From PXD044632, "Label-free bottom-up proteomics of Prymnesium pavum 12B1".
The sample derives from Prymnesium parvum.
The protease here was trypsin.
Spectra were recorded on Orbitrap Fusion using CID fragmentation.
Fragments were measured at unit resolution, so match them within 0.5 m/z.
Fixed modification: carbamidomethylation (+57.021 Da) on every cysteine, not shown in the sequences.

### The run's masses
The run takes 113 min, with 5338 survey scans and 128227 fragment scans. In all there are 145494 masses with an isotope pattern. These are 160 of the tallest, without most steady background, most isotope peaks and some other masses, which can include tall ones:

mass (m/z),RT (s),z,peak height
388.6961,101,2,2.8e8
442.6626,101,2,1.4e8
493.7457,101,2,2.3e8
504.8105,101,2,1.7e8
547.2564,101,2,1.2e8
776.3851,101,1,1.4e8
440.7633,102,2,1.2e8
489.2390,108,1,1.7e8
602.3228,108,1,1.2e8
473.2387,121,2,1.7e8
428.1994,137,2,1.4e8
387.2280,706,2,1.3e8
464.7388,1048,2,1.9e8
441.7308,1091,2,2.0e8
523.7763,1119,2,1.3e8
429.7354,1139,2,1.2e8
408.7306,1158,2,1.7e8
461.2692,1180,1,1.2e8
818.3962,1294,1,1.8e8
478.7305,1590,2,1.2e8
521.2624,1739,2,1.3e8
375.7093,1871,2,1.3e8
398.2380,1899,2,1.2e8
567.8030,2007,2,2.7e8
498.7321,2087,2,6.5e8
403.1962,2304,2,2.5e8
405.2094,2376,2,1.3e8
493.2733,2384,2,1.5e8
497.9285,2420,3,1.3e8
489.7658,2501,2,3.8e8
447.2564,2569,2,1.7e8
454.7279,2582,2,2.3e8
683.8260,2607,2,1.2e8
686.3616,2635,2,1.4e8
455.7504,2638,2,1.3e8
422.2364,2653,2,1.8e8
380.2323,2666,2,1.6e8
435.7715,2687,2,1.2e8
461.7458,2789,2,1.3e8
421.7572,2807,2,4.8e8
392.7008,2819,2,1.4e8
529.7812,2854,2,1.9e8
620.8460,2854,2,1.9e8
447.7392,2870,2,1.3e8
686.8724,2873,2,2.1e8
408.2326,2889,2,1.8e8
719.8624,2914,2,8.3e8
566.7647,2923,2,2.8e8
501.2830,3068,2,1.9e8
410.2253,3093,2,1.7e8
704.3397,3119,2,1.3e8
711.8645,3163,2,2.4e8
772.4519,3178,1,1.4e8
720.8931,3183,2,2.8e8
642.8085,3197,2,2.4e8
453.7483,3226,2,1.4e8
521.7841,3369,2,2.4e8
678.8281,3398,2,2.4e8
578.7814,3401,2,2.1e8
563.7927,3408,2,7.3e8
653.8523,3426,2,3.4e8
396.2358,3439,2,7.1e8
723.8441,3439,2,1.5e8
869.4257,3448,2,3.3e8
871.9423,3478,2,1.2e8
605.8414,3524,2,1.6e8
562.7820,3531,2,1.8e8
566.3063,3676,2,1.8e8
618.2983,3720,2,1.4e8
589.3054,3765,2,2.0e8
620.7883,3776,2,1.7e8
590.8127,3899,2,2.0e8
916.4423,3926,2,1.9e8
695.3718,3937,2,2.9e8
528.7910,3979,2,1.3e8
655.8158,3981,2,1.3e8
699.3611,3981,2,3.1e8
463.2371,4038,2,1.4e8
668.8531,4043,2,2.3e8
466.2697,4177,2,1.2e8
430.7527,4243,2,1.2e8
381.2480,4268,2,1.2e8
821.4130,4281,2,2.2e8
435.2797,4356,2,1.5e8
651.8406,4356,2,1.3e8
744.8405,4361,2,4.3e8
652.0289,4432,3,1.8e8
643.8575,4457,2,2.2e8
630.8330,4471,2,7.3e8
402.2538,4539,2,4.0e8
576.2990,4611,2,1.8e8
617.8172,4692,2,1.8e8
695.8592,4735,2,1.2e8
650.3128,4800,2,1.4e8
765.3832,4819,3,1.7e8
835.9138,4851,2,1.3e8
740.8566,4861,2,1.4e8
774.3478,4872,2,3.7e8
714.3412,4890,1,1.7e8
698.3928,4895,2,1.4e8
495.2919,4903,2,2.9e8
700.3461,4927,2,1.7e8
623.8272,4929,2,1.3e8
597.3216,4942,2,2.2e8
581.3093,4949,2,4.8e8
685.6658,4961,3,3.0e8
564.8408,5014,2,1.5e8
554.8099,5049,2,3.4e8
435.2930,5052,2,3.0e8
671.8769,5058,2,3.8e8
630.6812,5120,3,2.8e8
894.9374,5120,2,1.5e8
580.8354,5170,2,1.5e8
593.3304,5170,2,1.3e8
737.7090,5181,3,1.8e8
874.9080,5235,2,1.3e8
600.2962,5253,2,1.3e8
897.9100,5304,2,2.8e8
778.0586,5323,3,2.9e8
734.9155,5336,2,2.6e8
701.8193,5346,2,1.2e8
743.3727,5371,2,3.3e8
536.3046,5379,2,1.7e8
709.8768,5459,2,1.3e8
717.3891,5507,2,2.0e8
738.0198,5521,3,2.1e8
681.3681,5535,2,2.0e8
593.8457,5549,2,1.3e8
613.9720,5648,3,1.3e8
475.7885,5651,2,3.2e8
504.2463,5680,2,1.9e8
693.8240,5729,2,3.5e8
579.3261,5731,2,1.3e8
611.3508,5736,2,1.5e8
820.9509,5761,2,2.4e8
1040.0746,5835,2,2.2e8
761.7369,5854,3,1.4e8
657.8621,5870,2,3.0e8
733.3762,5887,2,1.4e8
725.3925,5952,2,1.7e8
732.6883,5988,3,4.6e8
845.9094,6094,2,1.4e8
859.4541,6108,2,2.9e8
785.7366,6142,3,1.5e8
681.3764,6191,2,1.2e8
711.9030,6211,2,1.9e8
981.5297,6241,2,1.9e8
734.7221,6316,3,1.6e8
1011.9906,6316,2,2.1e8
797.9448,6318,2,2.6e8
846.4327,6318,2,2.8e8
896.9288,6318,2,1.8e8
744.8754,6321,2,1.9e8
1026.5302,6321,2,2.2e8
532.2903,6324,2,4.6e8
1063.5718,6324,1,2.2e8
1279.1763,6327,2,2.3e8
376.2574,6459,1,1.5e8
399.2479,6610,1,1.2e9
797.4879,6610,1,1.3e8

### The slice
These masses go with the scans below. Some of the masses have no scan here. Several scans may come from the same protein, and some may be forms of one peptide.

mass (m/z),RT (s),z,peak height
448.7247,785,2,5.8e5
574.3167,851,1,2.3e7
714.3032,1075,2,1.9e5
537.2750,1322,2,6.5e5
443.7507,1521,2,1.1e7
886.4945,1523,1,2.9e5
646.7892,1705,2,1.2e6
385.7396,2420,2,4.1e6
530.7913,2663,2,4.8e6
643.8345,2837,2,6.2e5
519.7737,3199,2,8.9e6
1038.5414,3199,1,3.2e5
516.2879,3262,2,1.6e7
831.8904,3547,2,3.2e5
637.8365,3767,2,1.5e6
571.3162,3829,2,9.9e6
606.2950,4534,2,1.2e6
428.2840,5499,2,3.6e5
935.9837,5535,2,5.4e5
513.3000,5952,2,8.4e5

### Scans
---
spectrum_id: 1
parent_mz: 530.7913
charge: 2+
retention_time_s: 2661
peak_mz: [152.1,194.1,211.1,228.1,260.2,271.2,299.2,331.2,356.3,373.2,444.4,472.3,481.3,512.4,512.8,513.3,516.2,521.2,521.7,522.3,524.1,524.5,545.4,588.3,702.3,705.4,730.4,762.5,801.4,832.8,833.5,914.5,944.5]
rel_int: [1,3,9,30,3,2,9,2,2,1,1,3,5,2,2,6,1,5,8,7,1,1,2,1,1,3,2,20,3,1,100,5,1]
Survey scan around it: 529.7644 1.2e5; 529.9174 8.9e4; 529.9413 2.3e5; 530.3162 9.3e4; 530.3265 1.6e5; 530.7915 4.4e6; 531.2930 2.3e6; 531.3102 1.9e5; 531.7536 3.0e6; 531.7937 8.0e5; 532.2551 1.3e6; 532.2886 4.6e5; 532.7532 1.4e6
Fragment matches:
211.1: b2-17
228.1: b2
260.2: y2
271.2: a3
299.2: b3
331.2: y3
356.3: b4
444.4: y4
472.3: y9-18^2+
481.3: y9^2+
516.2: b5
521.7: parent-18^2+
705.4: y6
730.4: b7
762.5: y7
801.4: b8
833.5: y8
914.5: b9
Hits:
1) VQAGCTLALK (secure)

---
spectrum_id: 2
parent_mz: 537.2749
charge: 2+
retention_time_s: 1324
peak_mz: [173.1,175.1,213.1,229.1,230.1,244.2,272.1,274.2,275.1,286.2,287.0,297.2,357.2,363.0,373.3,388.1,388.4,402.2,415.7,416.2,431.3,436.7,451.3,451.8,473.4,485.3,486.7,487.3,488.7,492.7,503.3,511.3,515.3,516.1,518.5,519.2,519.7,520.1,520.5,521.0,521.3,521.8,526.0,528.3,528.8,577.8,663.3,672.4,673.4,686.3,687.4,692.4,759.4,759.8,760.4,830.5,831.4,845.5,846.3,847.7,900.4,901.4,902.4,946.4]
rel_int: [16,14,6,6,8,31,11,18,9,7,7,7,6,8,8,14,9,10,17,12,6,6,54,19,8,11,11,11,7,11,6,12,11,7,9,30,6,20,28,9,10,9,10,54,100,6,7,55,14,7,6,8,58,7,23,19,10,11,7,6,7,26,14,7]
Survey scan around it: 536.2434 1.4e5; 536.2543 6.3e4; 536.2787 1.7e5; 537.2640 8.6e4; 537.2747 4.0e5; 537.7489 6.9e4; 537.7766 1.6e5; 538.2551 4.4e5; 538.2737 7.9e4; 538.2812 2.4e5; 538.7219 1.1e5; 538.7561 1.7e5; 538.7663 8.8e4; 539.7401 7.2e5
Fragment matches:
173.1: b2
175.1: y1
244.2: b3
274.2: y2
297.2: b4-18
388.1: y3
402.2: b5
415.7: y7^2+
451.3: y8^2+
486.7: y9^2+
511.3: a6
528.3: parent-18^2+
672.4: y5
673.4: y5 13C
686.3: b7
759.4: y6
830.5: y7
831.4: y7 13C
901.4: y8
902.4: y8 13C
Hits:
1) TAAASHFNVR (secure)

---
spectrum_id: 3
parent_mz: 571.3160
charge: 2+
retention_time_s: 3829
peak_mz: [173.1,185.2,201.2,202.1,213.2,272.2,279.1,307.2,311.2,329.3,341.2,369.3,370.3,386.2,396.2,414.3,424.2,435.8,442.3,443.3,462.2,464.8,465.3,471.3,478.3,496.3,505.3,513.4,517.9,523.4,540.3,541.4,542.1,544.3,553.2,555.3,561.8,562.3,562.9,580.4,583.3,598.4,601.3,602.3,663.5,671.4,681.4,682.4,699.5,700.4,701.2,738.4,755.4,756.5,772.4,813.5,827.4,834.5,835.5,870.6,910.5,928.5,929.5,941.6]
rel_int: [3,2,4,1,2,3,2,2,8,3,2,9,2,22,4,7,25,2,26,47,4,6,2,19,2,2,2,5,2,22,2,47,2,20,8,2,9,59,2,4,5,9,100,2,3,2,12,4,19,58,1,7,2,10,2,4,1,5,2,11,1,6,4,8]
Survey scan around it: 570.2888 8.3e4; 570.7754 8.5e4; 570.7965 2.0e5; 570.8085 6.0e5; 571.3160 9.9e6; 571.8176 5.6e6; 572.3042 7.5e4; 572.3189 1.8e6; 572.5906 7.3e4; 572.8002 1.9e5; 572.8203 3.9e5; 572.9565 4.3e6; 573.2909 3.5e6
Fragment matches:
173.1: a2
201.2: b2
311.2: b4-18
329.3: b4
369.3: y4-17
370.3: y4-17 13C
386.2: y4
414.3: a5
424.2: b5-18
442.3: b5
443.3: y5
471.3: y11^2+
513.4: a6
523.4: b6-18
541.4: b6
544.3: y6
562.3: parent-18^2+
580.4: b7-18
583.3: y7-18
598.4: b7
601.3: y7
602.3: y7 13C
681.4: b8-18
699.5: b8
700.4: y8
738.4: b9-18
756.5: b9
813.5: y9
870.6: y10
910.5: b11
941.6: y11
Hits:
1) SLAGLVGTGPGGR (secure)

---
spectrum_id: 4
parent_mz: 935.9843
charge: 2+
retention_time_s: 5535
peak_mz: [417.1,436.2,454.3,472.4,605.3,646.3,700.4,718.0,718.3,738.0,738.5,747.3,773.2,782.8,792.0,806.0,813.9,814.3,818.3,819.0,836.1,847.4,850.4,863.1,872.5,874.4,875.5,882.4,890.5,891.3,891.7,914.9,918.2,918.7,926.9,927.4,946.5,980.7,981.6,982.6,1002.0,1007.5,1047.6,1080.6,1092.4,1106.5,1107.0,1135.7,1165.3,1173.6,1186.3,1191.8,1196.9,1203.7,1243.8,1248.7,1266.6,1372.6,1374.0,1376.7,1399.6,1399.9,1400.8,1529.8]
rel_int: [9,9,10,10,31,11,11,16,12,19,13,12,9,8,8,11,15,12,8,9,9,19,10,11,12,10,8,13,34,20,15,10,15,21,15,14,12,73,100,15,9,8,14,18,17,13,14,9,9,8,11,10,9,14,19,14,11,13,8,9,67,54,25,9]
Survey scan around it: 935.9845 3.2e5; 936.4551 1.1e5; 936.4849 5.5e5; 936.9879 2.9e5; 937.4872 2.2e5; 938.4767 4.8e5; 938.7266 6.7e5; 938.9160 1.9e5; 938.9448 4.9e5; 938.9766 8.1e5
Fragment matches:
417.1: y4
454.3: b5-18
472.4: b5
605.3: y6
700.4: y7-18 or y13^2+
718.3: y7
847.4: y8
926.9: parent-18^2+
946.5: y9
1007.5: b10-17
1135.7: b11-18
1203.7: y11
1248.7: b12-18
1266.6: b12
1399.6: y13
Hits:
1) LGTSLPVEQVEIGMQGGR (probable)

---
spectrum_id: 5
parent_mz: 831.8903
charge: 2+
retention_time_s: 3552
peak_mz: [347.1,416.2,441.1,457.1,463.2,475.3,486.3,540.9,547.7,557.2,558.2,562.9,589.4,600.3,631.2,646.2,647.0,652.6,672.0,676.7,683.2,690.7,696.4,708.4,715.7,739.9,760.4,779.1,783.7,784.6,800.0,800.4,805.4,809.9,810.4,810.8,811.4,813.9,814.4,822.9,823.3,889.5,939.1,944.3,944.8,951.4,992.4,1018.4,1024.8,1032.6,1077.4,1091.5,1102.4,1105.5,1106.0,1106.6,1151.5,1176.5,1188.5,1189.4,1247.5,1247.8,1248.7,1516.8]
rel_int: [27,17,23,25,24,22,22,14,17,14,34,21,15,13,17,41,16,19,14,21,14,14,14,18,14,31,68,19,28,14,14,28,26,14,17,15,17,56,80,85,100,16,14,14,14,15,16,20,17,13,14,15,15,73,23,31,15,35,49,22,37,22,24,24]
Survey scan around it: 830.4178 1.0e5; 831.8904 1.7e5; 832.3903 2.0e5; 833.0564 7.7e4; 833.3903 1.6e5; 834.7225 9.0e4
Fragment matches:
347.1: y3
416.2: b5
475.3: y4
558.2: b7
631.2: y6
760.4: y7
822.9: parent-18^2+
889.5: y8
1018.4: y9
1105.5: y10
1176.5: y11
1188.5: b13
1189.4: b13 13C
1247.5: y12
Hits:
1) GSGDVAASEEEGVQSLK (secure)

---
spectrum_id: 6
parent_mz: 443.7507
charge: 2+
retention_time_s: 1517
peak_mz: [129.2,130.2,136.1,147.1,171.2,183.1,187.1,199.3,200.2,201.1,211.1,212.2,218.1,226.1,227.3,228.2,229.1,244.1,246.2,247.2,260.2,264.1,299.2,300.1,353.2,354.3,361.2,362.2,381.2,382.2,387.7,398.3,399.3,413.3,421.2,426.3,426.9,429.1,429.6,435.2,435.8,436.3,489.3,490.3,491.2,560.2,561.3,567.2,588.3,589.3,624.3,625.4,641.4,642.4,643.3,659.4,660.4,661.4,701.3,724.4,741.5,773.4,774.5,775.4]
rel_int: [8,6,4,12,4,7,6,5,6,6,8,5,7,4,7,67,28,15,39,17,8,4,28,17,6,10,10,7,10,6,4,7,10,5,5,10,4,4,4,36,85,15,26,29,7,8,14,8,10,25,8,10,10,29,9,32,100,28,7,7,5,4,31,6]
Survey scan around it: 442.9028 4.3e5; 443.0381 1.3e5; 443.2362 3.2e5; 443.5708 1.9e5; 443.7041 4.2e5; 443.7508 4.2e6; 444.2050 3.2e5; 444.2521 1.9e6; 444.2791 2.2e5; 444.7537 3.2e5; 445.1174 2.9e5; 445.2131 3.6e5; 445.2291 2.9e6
Fragment matches:
129.2: y1-18
147.1: y1
200.2: a2
211.1: b2-17
228.2: b2
246.2: y2
299.2: b3
361.2: y3
381.2: b4-17
398.3: b4
435.2: parent-18^2+
489.3: y4
588.3: y5
624.3: b6-17
641.4: b6 or y6-18
642.4: y6-17
643.3: y6-17 13C
659.4: y6
773.4: y7
Hits:
1) INAVQDVK (secure)

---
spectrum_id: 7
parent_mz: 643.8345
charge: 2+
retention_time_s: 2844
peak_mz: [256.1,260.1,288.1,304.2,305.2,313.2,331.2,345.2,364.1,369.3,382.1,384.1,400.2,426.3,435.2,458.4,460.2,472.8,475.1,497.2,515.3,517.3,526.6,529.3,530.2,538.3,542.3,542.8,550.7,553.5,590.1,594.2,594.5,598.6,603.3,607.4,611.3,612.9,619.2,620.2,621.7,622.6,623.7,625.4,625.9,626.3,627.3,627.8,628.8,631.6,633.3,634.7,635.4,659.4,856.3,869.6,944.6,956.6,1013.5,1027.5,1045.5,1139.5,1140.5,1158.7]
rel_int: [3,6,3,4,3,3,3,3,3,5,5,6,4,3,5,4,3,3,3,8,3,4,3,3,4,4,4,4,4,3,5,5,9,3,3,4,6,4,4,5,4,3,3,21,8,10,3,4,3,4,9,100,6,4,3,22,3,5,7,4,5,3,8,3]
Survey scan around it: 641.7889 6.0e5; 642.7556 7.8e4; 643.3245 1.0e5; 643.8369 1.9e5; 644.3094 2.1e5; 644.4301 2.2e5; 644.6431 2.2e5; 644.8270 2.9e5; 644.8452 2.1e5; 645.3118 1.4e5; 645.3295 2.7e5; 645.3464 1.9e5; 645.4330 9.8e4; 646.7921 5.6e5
Fragment matches:
288.1: y2
313.2: b4-18
331.2: b4
400.2: b5-18
497.2: b6-18
515.3: b6
594.5: y11^2+
634.7: parent-18^2+
659.4: y5
869.6: y7
956.6: y8
Hits:
1) VSGSSPLNEQIR (probable)

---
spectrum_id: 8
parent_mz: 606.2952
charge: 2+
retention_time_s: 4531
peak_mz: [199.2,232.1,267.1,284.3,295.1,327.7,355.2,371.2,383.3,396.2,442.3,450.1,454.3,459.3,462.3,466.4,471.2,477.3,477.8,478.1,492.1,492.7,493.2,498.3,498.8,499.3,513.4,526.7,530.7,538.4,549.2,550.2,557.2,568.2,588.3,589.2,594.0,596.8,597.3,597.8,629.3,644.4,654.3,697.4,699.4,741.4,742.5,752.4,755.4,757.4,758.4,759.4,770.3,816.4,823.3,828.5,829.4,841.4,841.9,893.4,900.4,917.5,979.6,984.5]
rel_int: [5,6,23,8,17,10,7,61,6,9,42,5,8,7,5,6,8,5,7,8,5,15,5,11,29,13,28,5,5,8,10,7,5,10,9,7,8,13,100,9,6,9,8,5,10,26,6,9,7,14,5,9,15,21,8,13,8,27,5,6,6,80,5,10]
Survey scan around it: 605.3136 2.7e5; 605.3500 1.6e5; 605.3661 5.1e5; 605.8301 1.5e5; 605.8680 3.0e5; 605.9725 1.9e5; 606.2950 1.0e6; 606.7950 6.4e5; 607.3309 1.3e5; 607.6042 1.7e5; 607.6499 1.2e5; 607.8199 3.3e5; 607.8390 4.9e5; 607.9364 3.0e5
Fragment matches:
267.1: a2
295.1: b2
371.2: y3
396.2: b3
442.3: y4
459.3: y9^2+
513.4: y5
568.2: b5
597.3: parent-18^2+
644.4: y6
699.4: b6
741.4: y7-18
742.5: y7-18 13C
752.4: b7-18
759.4: y7
770.3: b7
816.4: y8
823.3: b8-18
841.4: b8
900.4: y9-17
917.5: y9
Hits:
1) FFTGDMAAPVR (secure)

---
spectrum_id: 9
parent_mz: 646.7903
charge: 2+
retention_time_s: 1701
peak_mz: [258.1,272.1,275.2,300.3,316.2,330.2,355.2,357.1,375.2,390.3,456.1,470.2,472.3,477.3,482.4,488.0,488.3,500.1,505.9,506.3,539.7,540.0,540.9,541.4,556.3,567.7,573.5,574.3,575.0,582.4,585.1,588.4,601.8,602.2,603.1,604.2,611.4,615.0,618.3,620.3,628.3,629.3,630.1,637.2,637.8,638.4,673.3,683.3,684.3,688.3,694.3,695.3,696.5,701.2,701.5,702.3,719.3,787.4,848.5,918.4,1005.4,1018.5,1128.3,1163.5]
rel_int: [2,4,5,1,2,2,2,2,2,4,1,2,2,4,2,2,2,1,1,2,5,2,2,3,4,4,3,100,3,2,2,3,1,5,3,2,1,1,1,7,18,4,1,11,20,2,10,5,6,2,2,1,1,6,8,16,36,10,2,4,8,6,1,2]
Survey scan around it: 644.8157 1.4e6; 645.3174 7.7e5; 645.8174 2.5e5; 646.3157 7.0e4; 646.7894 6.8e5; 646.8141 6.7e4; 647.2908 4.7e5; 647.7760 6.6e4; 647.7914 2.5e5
Fragment matches:
258.1: y2-17
275.2: y2
357.1: b4-18
375.2: b4
390.3: y3
477.3: y4
506.3: b5
556.3: y5-18
567.7: y10^2+
574.3: y5
602.2: b6-18
620.3: b6
637.8: parent-18^2+
673.3: y6
701.5: b7-18
702.3: b7-17
719.3: b7
787.4: y7
918.4: y8
1005.4: y9
1018.5: b10
Hits:
1) ASESMNVPSDQK (secure)

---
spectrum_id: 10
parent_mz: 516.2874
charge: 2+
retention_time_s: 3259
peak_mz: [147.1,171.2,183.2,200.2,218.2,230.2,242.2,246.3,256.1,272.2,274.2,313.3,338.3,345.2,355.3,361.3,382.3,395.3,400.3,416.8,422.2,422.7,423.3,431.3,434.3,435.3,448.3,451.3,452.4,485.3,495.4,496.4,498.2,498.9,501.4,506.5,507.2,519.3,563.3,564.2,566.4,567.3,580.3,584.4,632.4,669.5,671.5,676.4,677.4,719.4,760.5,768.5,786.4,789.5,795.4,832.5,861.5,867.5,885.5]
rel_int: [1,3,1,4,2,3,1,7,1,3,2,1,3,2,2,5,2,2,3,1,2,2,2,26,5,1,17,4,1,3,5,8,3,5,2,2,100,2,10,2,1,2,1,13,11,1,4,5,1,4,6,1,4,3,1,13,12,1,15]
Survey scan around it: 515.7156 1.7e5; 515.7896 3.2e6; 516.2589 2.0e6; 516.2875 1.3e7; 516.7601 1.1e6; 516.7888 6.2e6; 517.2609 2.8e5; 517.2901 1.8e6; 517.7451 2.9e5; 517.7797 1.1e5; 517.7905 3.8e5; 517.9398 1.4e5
Fragment matches:
171.2: b2
246.3: y2
272.2: b3
361.3: y3
400.3: b4
431.3: y4-17 or y8^2+
448.3: y4
485.3: a5
495.4: b5-18
496.4: b5-17
507.2: parent-18^2+
584.4: b6
632.4: y6
671.5: b7
760.5: y7
786.4: b8
861.5: y8
885.5: b9
Hits:
1) GITQIASDVK (secure)

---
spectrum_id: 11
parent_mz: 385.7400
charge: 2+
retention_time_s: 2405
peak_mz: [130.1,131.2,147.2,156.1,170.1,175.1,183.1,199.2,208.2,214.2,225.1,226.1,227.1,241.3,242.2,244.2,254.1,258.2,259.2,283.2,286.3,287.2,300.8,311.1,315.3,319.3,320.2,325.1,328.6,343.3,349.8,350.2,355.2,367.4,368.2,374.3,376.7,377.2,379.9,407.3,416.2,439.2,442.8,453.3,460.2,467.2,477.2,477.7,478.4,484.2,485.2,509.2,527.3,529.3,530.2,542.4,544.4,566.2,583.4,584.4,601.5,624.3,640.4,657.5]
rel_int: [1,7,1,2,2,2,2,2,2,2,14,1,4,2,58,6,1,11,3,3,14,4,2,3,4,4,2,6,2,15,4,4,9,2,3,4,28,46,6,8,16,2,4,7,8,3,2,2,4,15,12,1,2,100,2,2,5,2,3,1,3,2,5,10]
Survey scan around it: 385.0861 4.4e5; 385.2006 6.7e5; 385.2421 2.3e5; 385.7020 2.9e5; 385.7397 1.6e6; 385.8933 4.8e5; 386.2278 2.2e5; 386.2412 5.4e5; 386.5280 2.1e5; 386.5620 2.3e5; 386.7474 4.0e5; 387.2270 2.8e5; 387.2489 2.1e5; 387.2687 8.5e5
Fragment matches:
147.2: y1
214.2: a2
225.1: b2-17
227.1: y2-17
242.2: b2
244.2: y2
315.3: y3
355.2: b3
377.2: parent-18^2+
416.2: y4
529.3: y5
530.2: y5 13C
640.4: y6-17
657.5: y6
Hits:
1) LQLTAPK (secure)

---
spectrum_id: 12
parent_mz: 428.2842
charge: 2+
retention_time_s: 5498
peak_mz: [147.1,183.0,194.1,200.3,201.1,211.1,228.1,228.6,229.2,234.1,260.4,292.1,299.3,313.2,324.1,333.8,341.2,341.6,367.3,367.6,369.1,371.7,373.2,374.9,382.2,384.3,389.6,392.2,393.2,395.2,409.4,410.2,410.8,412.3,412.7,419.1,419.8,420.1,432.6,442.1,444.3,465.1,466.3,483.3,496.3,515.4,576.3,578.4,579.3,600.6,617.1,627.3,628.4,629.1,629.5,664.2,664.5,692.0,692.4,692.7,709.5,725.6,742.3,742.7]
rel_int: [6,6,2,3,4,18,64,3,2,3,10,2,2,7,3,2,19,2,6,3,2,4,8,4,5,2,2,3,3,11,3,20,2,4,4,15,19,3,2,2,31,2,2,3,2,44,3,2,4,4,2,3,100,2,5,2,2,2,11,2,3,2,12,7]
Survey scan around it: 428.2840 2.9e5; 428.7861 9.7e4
Fragment matches:
147.1: y1
211.1: b2-17
228.1: b2
260.4: y2
313.2: a3
324.1: b3-17
341.2: b3
373.2: y3
395.2: b4-17
412.3: b4
419.1: parent-18^2+
444.3: y4
466.3: b5-17
483.3: b5
515.4: y5
578.4: b6-18
579.3: b6-17
628.4: y6
692.4: b7-17
709.5: b7
742.3: y7
Hits:
1) LNLAALIK (secure)

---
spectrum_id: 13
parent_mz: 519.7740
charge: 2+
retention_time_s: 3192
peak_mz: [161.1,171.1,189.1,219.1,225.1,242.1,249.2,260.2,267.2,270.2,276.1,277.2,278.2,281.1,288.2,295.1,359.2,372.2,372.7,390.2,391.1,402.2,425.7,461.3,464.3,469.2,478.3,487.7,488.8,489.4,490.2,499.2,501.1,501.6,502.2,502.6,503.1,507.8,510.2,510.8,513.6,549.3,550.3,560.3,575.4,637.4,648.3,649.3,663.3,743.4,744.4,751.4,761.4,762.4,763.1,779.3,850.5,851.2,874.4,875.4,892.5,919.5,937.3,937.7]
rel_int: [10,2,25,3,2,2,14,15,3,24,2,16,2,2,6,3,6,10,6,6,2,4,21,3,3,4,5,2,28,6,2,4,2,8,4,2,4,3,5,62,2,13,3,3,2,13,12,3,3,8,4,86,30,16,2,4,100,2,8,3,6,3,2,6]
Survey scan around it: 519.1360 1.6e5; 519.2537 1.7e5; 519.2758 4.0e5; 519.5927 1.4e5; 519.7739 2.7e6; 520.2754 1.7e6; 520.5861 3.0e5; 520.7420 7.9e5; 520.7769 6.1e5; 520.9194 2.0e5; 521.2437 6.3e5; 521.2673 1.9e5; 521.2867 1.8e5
Fragment matches:
161.1: a2
171.1: b2-18
189.1: b2
242.1: y2-18
260.2: y2 or a3
270.2: b3-18
288.2: b3
359.2: y3
402.2: b4
425.7: y7^2+
469.2: y8^2+
499.2: b5-18
510.8: parent-18^2+
637.4: y5
663.3: b6-17
751.4: y6
761.4: b7-18
762.4: b7-18 13C
779.3: b7
850.5: y7
874.4: b8-18
892.5: b8
919.5: y8-18
Hits:
1) TSVNDYVIK (secure)

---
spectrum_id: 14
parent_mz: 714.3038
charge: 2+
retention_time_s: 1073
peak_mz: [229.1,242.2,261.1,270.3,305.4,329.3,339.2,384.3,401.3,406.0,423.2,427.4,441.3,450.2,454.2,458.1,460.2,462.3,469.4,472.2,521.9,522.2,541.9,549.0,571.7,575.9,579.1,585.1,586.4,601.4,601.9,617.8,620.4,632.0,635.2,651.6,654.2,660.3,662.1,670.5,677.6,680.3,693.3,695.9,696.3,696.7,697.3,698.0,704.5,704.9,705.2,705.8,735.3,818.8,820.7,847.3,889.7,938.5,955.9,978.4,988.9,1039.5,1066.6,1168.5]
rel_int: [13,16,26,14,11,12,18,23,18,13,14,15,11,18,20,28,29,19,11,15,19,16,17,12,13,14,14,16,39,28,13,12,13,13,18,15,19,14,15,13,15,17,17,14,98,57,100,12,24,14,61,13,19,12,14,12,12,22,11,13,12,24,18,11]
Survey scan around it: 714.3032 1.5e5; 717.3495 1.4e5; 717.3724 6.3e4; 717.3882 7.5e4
Fragment matches:
242.2: b3-18
450.2: y4
462.3: a5
472.2: b5-18
579.1: y5
585.1: y10^2+
586.4: b6-18
620.4: y11^2+
693.3: y6
705.2: parent-18^2+
735.3: b7
938.5: y8
978.4: b9
1039.5: y9
1168.5: y10
Hits:
1) STAETNMNETSSR (secure)

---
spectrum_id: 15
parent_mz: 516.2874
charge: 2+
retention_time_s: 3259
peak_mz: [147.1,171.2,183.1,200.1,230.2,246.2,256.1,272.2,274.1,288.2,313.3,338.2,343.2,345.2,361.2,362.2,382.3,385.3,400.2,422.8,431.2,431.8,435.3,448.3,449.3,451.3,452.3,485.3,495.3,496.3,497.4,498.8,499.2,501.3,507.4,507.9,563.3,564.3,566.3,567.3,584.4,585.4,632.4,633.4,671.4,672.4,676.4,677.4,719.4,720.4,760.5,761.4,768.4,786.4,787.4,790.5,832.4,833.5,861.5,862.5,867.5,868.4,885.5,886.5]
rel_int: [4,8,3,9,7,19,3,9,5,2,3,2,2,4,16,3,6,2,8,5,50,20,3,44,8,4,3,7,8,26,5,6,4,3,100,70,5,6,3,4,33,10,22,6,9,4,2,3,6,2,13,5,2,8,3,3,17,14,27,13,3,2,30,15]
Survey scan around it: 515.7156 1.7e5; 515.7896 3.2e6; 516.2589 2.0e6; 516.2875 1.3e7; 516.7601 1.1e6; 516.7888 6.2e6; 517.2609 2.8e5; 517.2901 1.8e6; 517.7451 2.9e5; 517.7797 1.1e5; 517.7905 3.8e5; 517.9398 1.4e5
Same precursor as scan 10 and at about the same time. The peaks in common include scan 10's b8, b9, y2, y3, y4, y6, y7 and y8.
Fragment matches:
147.1: y1
171.2: b2
246.2: y2
272.2: b3
343.2: y3-18
361.2: y3
362.2: y3 13C
382.3: b4-18
400.2: b4
431.2: y8^2+ or y4-17
448.3: y4
449.3: y4 13C
485.3: a5
495.3: b5-18
496.3: b5-17
497.4: b5-17 13C
501.3: y5-18
507.4: parent-18^2+
566.3: b6-18
567.3: b6-17
584.4: b6
585.4: b6 13C
632.4: y6
633.4: y6 13C
671.4: b7
672.4: b7 13C
760.5: y7
761.4: y7 13C
768.4: b8-18
786.4: b8
787.4: b8 13C
861.5: y8
862.5: y8 13C
867.5: b9-18
885.5: b9
886.5: b9 13C
Hits:
1) GITQIASDVK (secure)

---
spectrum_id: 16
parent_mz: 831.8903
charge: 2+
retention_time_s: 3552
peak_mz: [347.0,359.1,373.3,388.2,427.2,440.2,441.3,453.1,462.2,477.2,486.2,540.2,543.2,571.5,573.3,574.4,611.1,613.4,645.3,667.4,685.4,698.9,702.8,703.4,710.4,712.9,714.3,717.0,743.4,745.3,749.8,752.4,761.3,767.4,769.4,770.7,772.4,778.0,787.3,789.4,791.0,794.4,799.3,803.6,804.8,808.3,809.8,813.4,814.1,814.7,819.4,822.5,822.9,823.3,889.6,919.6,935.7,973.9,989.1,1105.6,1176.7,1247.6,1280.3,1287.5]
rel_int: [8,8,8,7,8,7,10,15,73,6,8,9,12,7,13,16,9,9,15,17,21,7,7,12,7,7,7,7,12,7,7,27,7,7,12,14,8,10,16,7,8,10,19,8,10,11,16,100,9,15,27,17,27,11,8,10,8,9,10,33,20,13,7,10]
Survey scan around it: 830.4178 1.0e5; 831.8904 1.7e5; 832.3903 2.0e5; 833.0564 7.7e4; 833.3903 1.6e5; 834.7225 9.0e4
The same precursor as scan 5 and at about the same time. The peaks in common include scan 5's y8, y10, y11 and y12.
Fragment matches:
388.2: a5
574.4: y5
613.4: y6-18
645.3: b8
743.4: y7-17
803.6: y16^2+
822.9: parent-18^2+
889.6: y8
1105.6: y10
1176.7: y11
1247.6: y12
Hits:
1) GSGDVAASEEEGVQSLK (secure)

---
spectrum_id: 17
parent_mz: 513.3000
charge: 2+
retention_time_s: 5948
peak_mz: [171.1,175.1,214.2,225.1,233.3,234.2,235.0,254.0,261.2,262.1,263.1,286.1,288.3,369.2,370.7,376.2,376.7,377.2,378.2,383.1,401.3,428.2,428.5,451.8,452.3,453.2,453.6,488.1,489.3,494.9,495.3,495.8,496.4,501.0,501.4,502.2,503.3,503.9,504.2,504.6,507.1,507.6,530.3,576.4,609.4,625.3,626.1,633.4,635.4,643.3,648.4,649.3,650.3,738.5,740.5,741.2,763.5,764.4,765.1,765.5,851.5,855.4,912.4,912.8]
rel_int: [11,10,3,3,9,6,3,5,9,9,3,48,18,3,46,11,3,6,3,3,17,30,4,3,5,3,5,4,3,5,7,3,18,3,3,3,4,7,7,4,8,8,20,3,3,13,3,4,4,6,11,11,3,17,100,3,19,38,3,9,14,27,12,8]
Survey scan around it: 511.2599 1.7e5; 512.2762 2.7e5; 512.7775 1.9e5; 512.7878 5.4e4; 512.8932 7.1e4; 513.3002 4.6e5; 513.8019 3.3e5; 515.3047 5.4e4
Fragment matches:
171.1: b2
175.1: y1
286.1: b3
288.3: y2
370.7: y6^2+
383.1: b4
401.3: y3
428.2: y7^2+
496.4: b5
530.3: y4
625.3: b6
643.3: y5
738.5: b7
740.5: y6
851.5: b8
855.4: y7
912.4: y8
Hits:
1) LGDPLELLR (secure)

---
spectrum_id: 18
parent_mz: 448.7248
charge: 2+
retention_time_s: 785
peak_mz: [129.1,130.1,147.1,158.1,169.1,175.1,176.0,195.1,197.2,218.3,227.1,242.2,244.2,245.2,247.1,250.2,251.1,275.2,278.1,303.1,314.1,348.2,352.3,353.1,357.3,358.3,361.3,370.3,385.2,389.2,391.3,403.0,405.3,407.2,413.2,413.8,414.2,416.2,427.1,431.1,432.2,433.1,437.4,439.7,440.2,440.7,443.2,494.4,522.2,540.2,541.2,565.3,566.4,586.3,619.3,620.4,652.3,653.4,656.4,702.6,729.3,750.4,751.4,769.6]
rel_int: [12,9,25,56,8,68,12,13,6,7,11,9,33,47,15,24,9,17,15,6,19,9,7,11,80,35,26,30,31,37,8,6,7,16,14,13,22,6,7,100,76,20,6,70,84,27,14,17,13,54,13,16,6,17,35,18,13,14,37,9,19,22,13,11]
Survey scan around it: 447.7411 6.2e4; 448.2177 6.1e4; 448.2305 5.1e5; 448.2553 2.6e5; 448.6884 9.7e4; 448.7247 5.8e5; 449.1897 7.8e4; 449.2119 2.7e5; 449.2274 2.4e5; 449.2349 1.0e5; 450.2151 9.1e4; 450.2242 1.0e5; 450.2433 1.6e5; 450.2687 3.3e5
Fragment matches: no ion series assigned
Hits: no reliable match

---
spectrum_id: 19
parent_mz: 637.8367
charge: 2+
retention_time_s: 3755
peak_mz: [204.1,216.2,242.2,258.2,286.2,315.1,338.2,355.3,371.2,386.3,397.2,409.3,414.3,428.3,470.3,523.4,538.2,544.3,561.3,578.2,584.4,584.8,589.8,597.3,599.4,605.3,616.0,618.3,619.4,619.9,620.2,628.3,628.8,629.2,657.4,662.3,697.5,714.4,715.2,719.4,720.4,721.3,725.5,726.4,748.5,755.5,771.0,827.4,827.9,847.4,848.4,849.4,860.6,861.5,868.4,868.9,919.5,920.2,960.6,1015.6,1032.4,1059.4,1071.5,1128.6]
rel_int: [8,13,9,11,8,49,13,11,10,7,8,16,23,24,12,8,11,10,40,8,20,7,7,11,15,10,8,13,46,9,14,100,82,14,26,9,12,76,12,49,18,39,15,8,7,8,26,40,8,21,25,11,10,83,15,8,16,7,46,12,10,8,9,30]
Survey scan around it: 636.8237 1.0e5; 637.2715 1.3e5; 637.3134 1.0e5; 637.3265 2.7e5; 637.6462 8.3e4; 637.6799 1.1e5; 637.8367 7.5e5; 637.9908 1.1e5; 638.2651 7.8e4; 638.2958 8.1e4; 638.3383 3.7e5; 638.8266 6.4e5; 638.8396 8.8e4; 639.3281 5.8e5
Fragment matches:
204.1: y2
216.2: b2
286.2: y3-17
315.1: b3
386.3: a4
397.2: b4-17
414.3: b4
544.3: b5-17
561.3: b5
618.3: b6
628.8: parent-18^2+
657.4: y6
697.5: b7-18 or y7-17
714.4: y7
827.4: b8-17
861.5: y8
960.6: y9
1071.5: b10
1128.6: b11
Hits:
1) TNVVFGPEQVGK (secure)

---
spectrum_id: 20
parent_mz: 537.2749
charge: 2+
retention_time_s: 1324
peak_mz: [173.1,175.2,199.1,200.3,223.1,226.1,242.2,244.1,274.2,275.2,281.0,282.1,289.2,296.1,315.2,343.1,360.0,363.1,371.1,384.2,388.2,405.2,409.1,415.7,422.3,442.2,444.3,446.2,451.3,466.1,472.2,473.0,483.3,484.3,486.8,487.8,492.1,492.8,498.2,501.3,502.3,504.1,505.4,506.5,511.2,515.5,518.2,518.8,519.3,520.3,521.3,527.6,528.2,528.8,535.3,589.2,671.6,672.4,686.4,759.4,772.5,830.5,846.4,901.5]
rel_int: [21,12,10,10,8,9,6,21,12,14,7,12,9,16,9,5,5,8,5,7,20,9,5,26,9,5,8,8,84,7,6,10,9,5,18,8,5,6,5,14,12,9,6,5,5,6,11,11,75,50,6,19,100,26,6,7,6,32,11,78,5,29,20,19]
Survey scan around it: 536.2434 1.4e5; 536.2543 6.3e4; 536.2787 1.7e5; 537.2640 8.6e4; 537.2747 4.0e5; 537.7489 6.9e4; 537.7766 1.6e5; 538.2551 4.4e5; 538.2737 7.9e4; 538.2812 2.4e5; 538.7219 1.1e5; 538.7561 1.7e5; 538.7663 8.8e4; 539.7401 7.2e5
Same precursor as scan 2 and at about the same time. The peaks in common include that scan's y3, y5, y6, y7, y7^2+, y8, y8^2+ and y9^2+.
Fragment matches:
173.1: b2
175.2: y1
226.1: b3-18
244.1: b3
274.2: y2
315.2: b4
384.2: b5-18
388.2: y3
415.7: y7^2+
451.3: y8^2+
486.8: y9^2+
511.2: a6
528.2: parent-18^2+
535.3: y4
672.4: y5
686.4: b7
759.4: y6
830.5: y7
901.5: y8
Hits:
1) TAAASHFNVR (secure)

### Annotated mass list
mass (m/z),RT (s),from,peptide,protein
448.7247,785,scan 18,no label,-
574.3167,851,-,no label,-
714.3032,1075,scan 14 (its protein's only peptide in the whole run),STAETNMNETSSR,Kinesin motor domain-containing protein (A0AB34IDA5) (rests on one peptide)
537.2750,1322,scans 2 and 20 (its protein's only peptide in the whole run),TAAASHFNVR,Phospholipase B-like (A0AB34IQB6) (rests on one peptide)
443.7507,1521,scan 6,INAVQDVK,Acetyltransferase component of pyruvate dehydrogenase complex (A0AB34J0U7)
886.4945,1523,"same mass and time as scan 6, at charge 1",INAVQDVK,Acetyltransferase component of pyruvate dehydrogenase complex (A0AB34J0U7)
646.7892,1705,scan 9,ASESMNVPSDQK,RmlD-like substrate binding domain-containing protein (A0AB34JZA7)
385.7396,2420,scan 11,LQLTAPK,Nucleoplasmin-like domain-containing protein (A0AB34K3V6)
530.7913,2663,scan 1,VQAGCTLALK,Nucleoplasmin-like domain-containing protein (A0AB34K3V6)
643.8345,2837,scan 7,VSGSSPLNEQIR,-
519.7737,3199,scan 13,TSVNDYVIK,Acetyltransferase component of pyruvate dehydrogenase complex (A0AB34J0U7)
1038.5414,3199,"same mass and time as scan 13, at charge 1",TSVNDYVIK,Acetyltransferase component of pyruvate dehydrogenase complex (A0AB34J0U7)
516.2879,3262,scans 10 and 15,GITQIASDVK,Acetyltransferase component of pyruvate dehydrogenase complex (A0AB34J0U7)
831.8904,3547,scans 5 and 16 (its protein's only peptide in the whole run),GSGDVAASEEEGVQSLK,Uncharacterized protein (A0AB34JQT2) (rests on one peptide)
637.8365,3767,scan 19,TNVVFGPEQVGK,RmlD-like substrate binding domain-containing protein (A0AB34JZA7)
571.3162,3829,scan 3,SLAGLVGTGPGGR,Acetyltransferase component of pyruvate dehydrogenase complex (A0AB34J0U7)
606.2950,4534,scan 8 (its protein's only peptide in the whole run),FFTGDMAAPVR,Radial spokehead-like protein (A0AB34IAS8) (rests on one peptide)
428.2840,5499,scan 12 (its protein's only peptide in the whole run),LNLAALIK,AB hydrolase-1 domain-containing protein (A0AB34IW86) (rests on one peptide)
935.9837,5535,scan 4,LGTSLPVEQVEIGMQGGR,Methyltransferase FkbM domain-containing protein (A0AB34K5M9)
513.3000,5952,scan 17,LGDPLELLR,Methyltransferase FkbM domain-containing protein (A0AB34K5M9)

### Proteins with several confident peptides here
- Scans 1 and 11: 2 peptides of Nucleoplasmin-like domain-containing protein (AB1Y20_009042, A0AB34K3V6). These scans cover residues 21-30 and 83-89 of its 344 residues.
- Scans 3, 6, 10, 13 and 15: 4 peptides of Acetyltransferase component of pyruvate dehydrogenase complex (AB1Y20_005809, A0AB34J0U7). These scans cover residues 211-223, 303-319 and 370-379 of its 488 residues.
- Scans 4 and 17: 2 peptides of Methyltransferase FkbM domain-containing protein (AB1Y20_009421, A0AB34K5M9). These scans cover residues 110-127 and 243-251 of its 376 residues.
- Scans 9 and 19: 2 peptides of RmlD-like substrate binding domain-containing protein (AB1Y20_015940, A0AB34JZA7). These scans cover residues 12-23 and 35-46 of its 154 residues.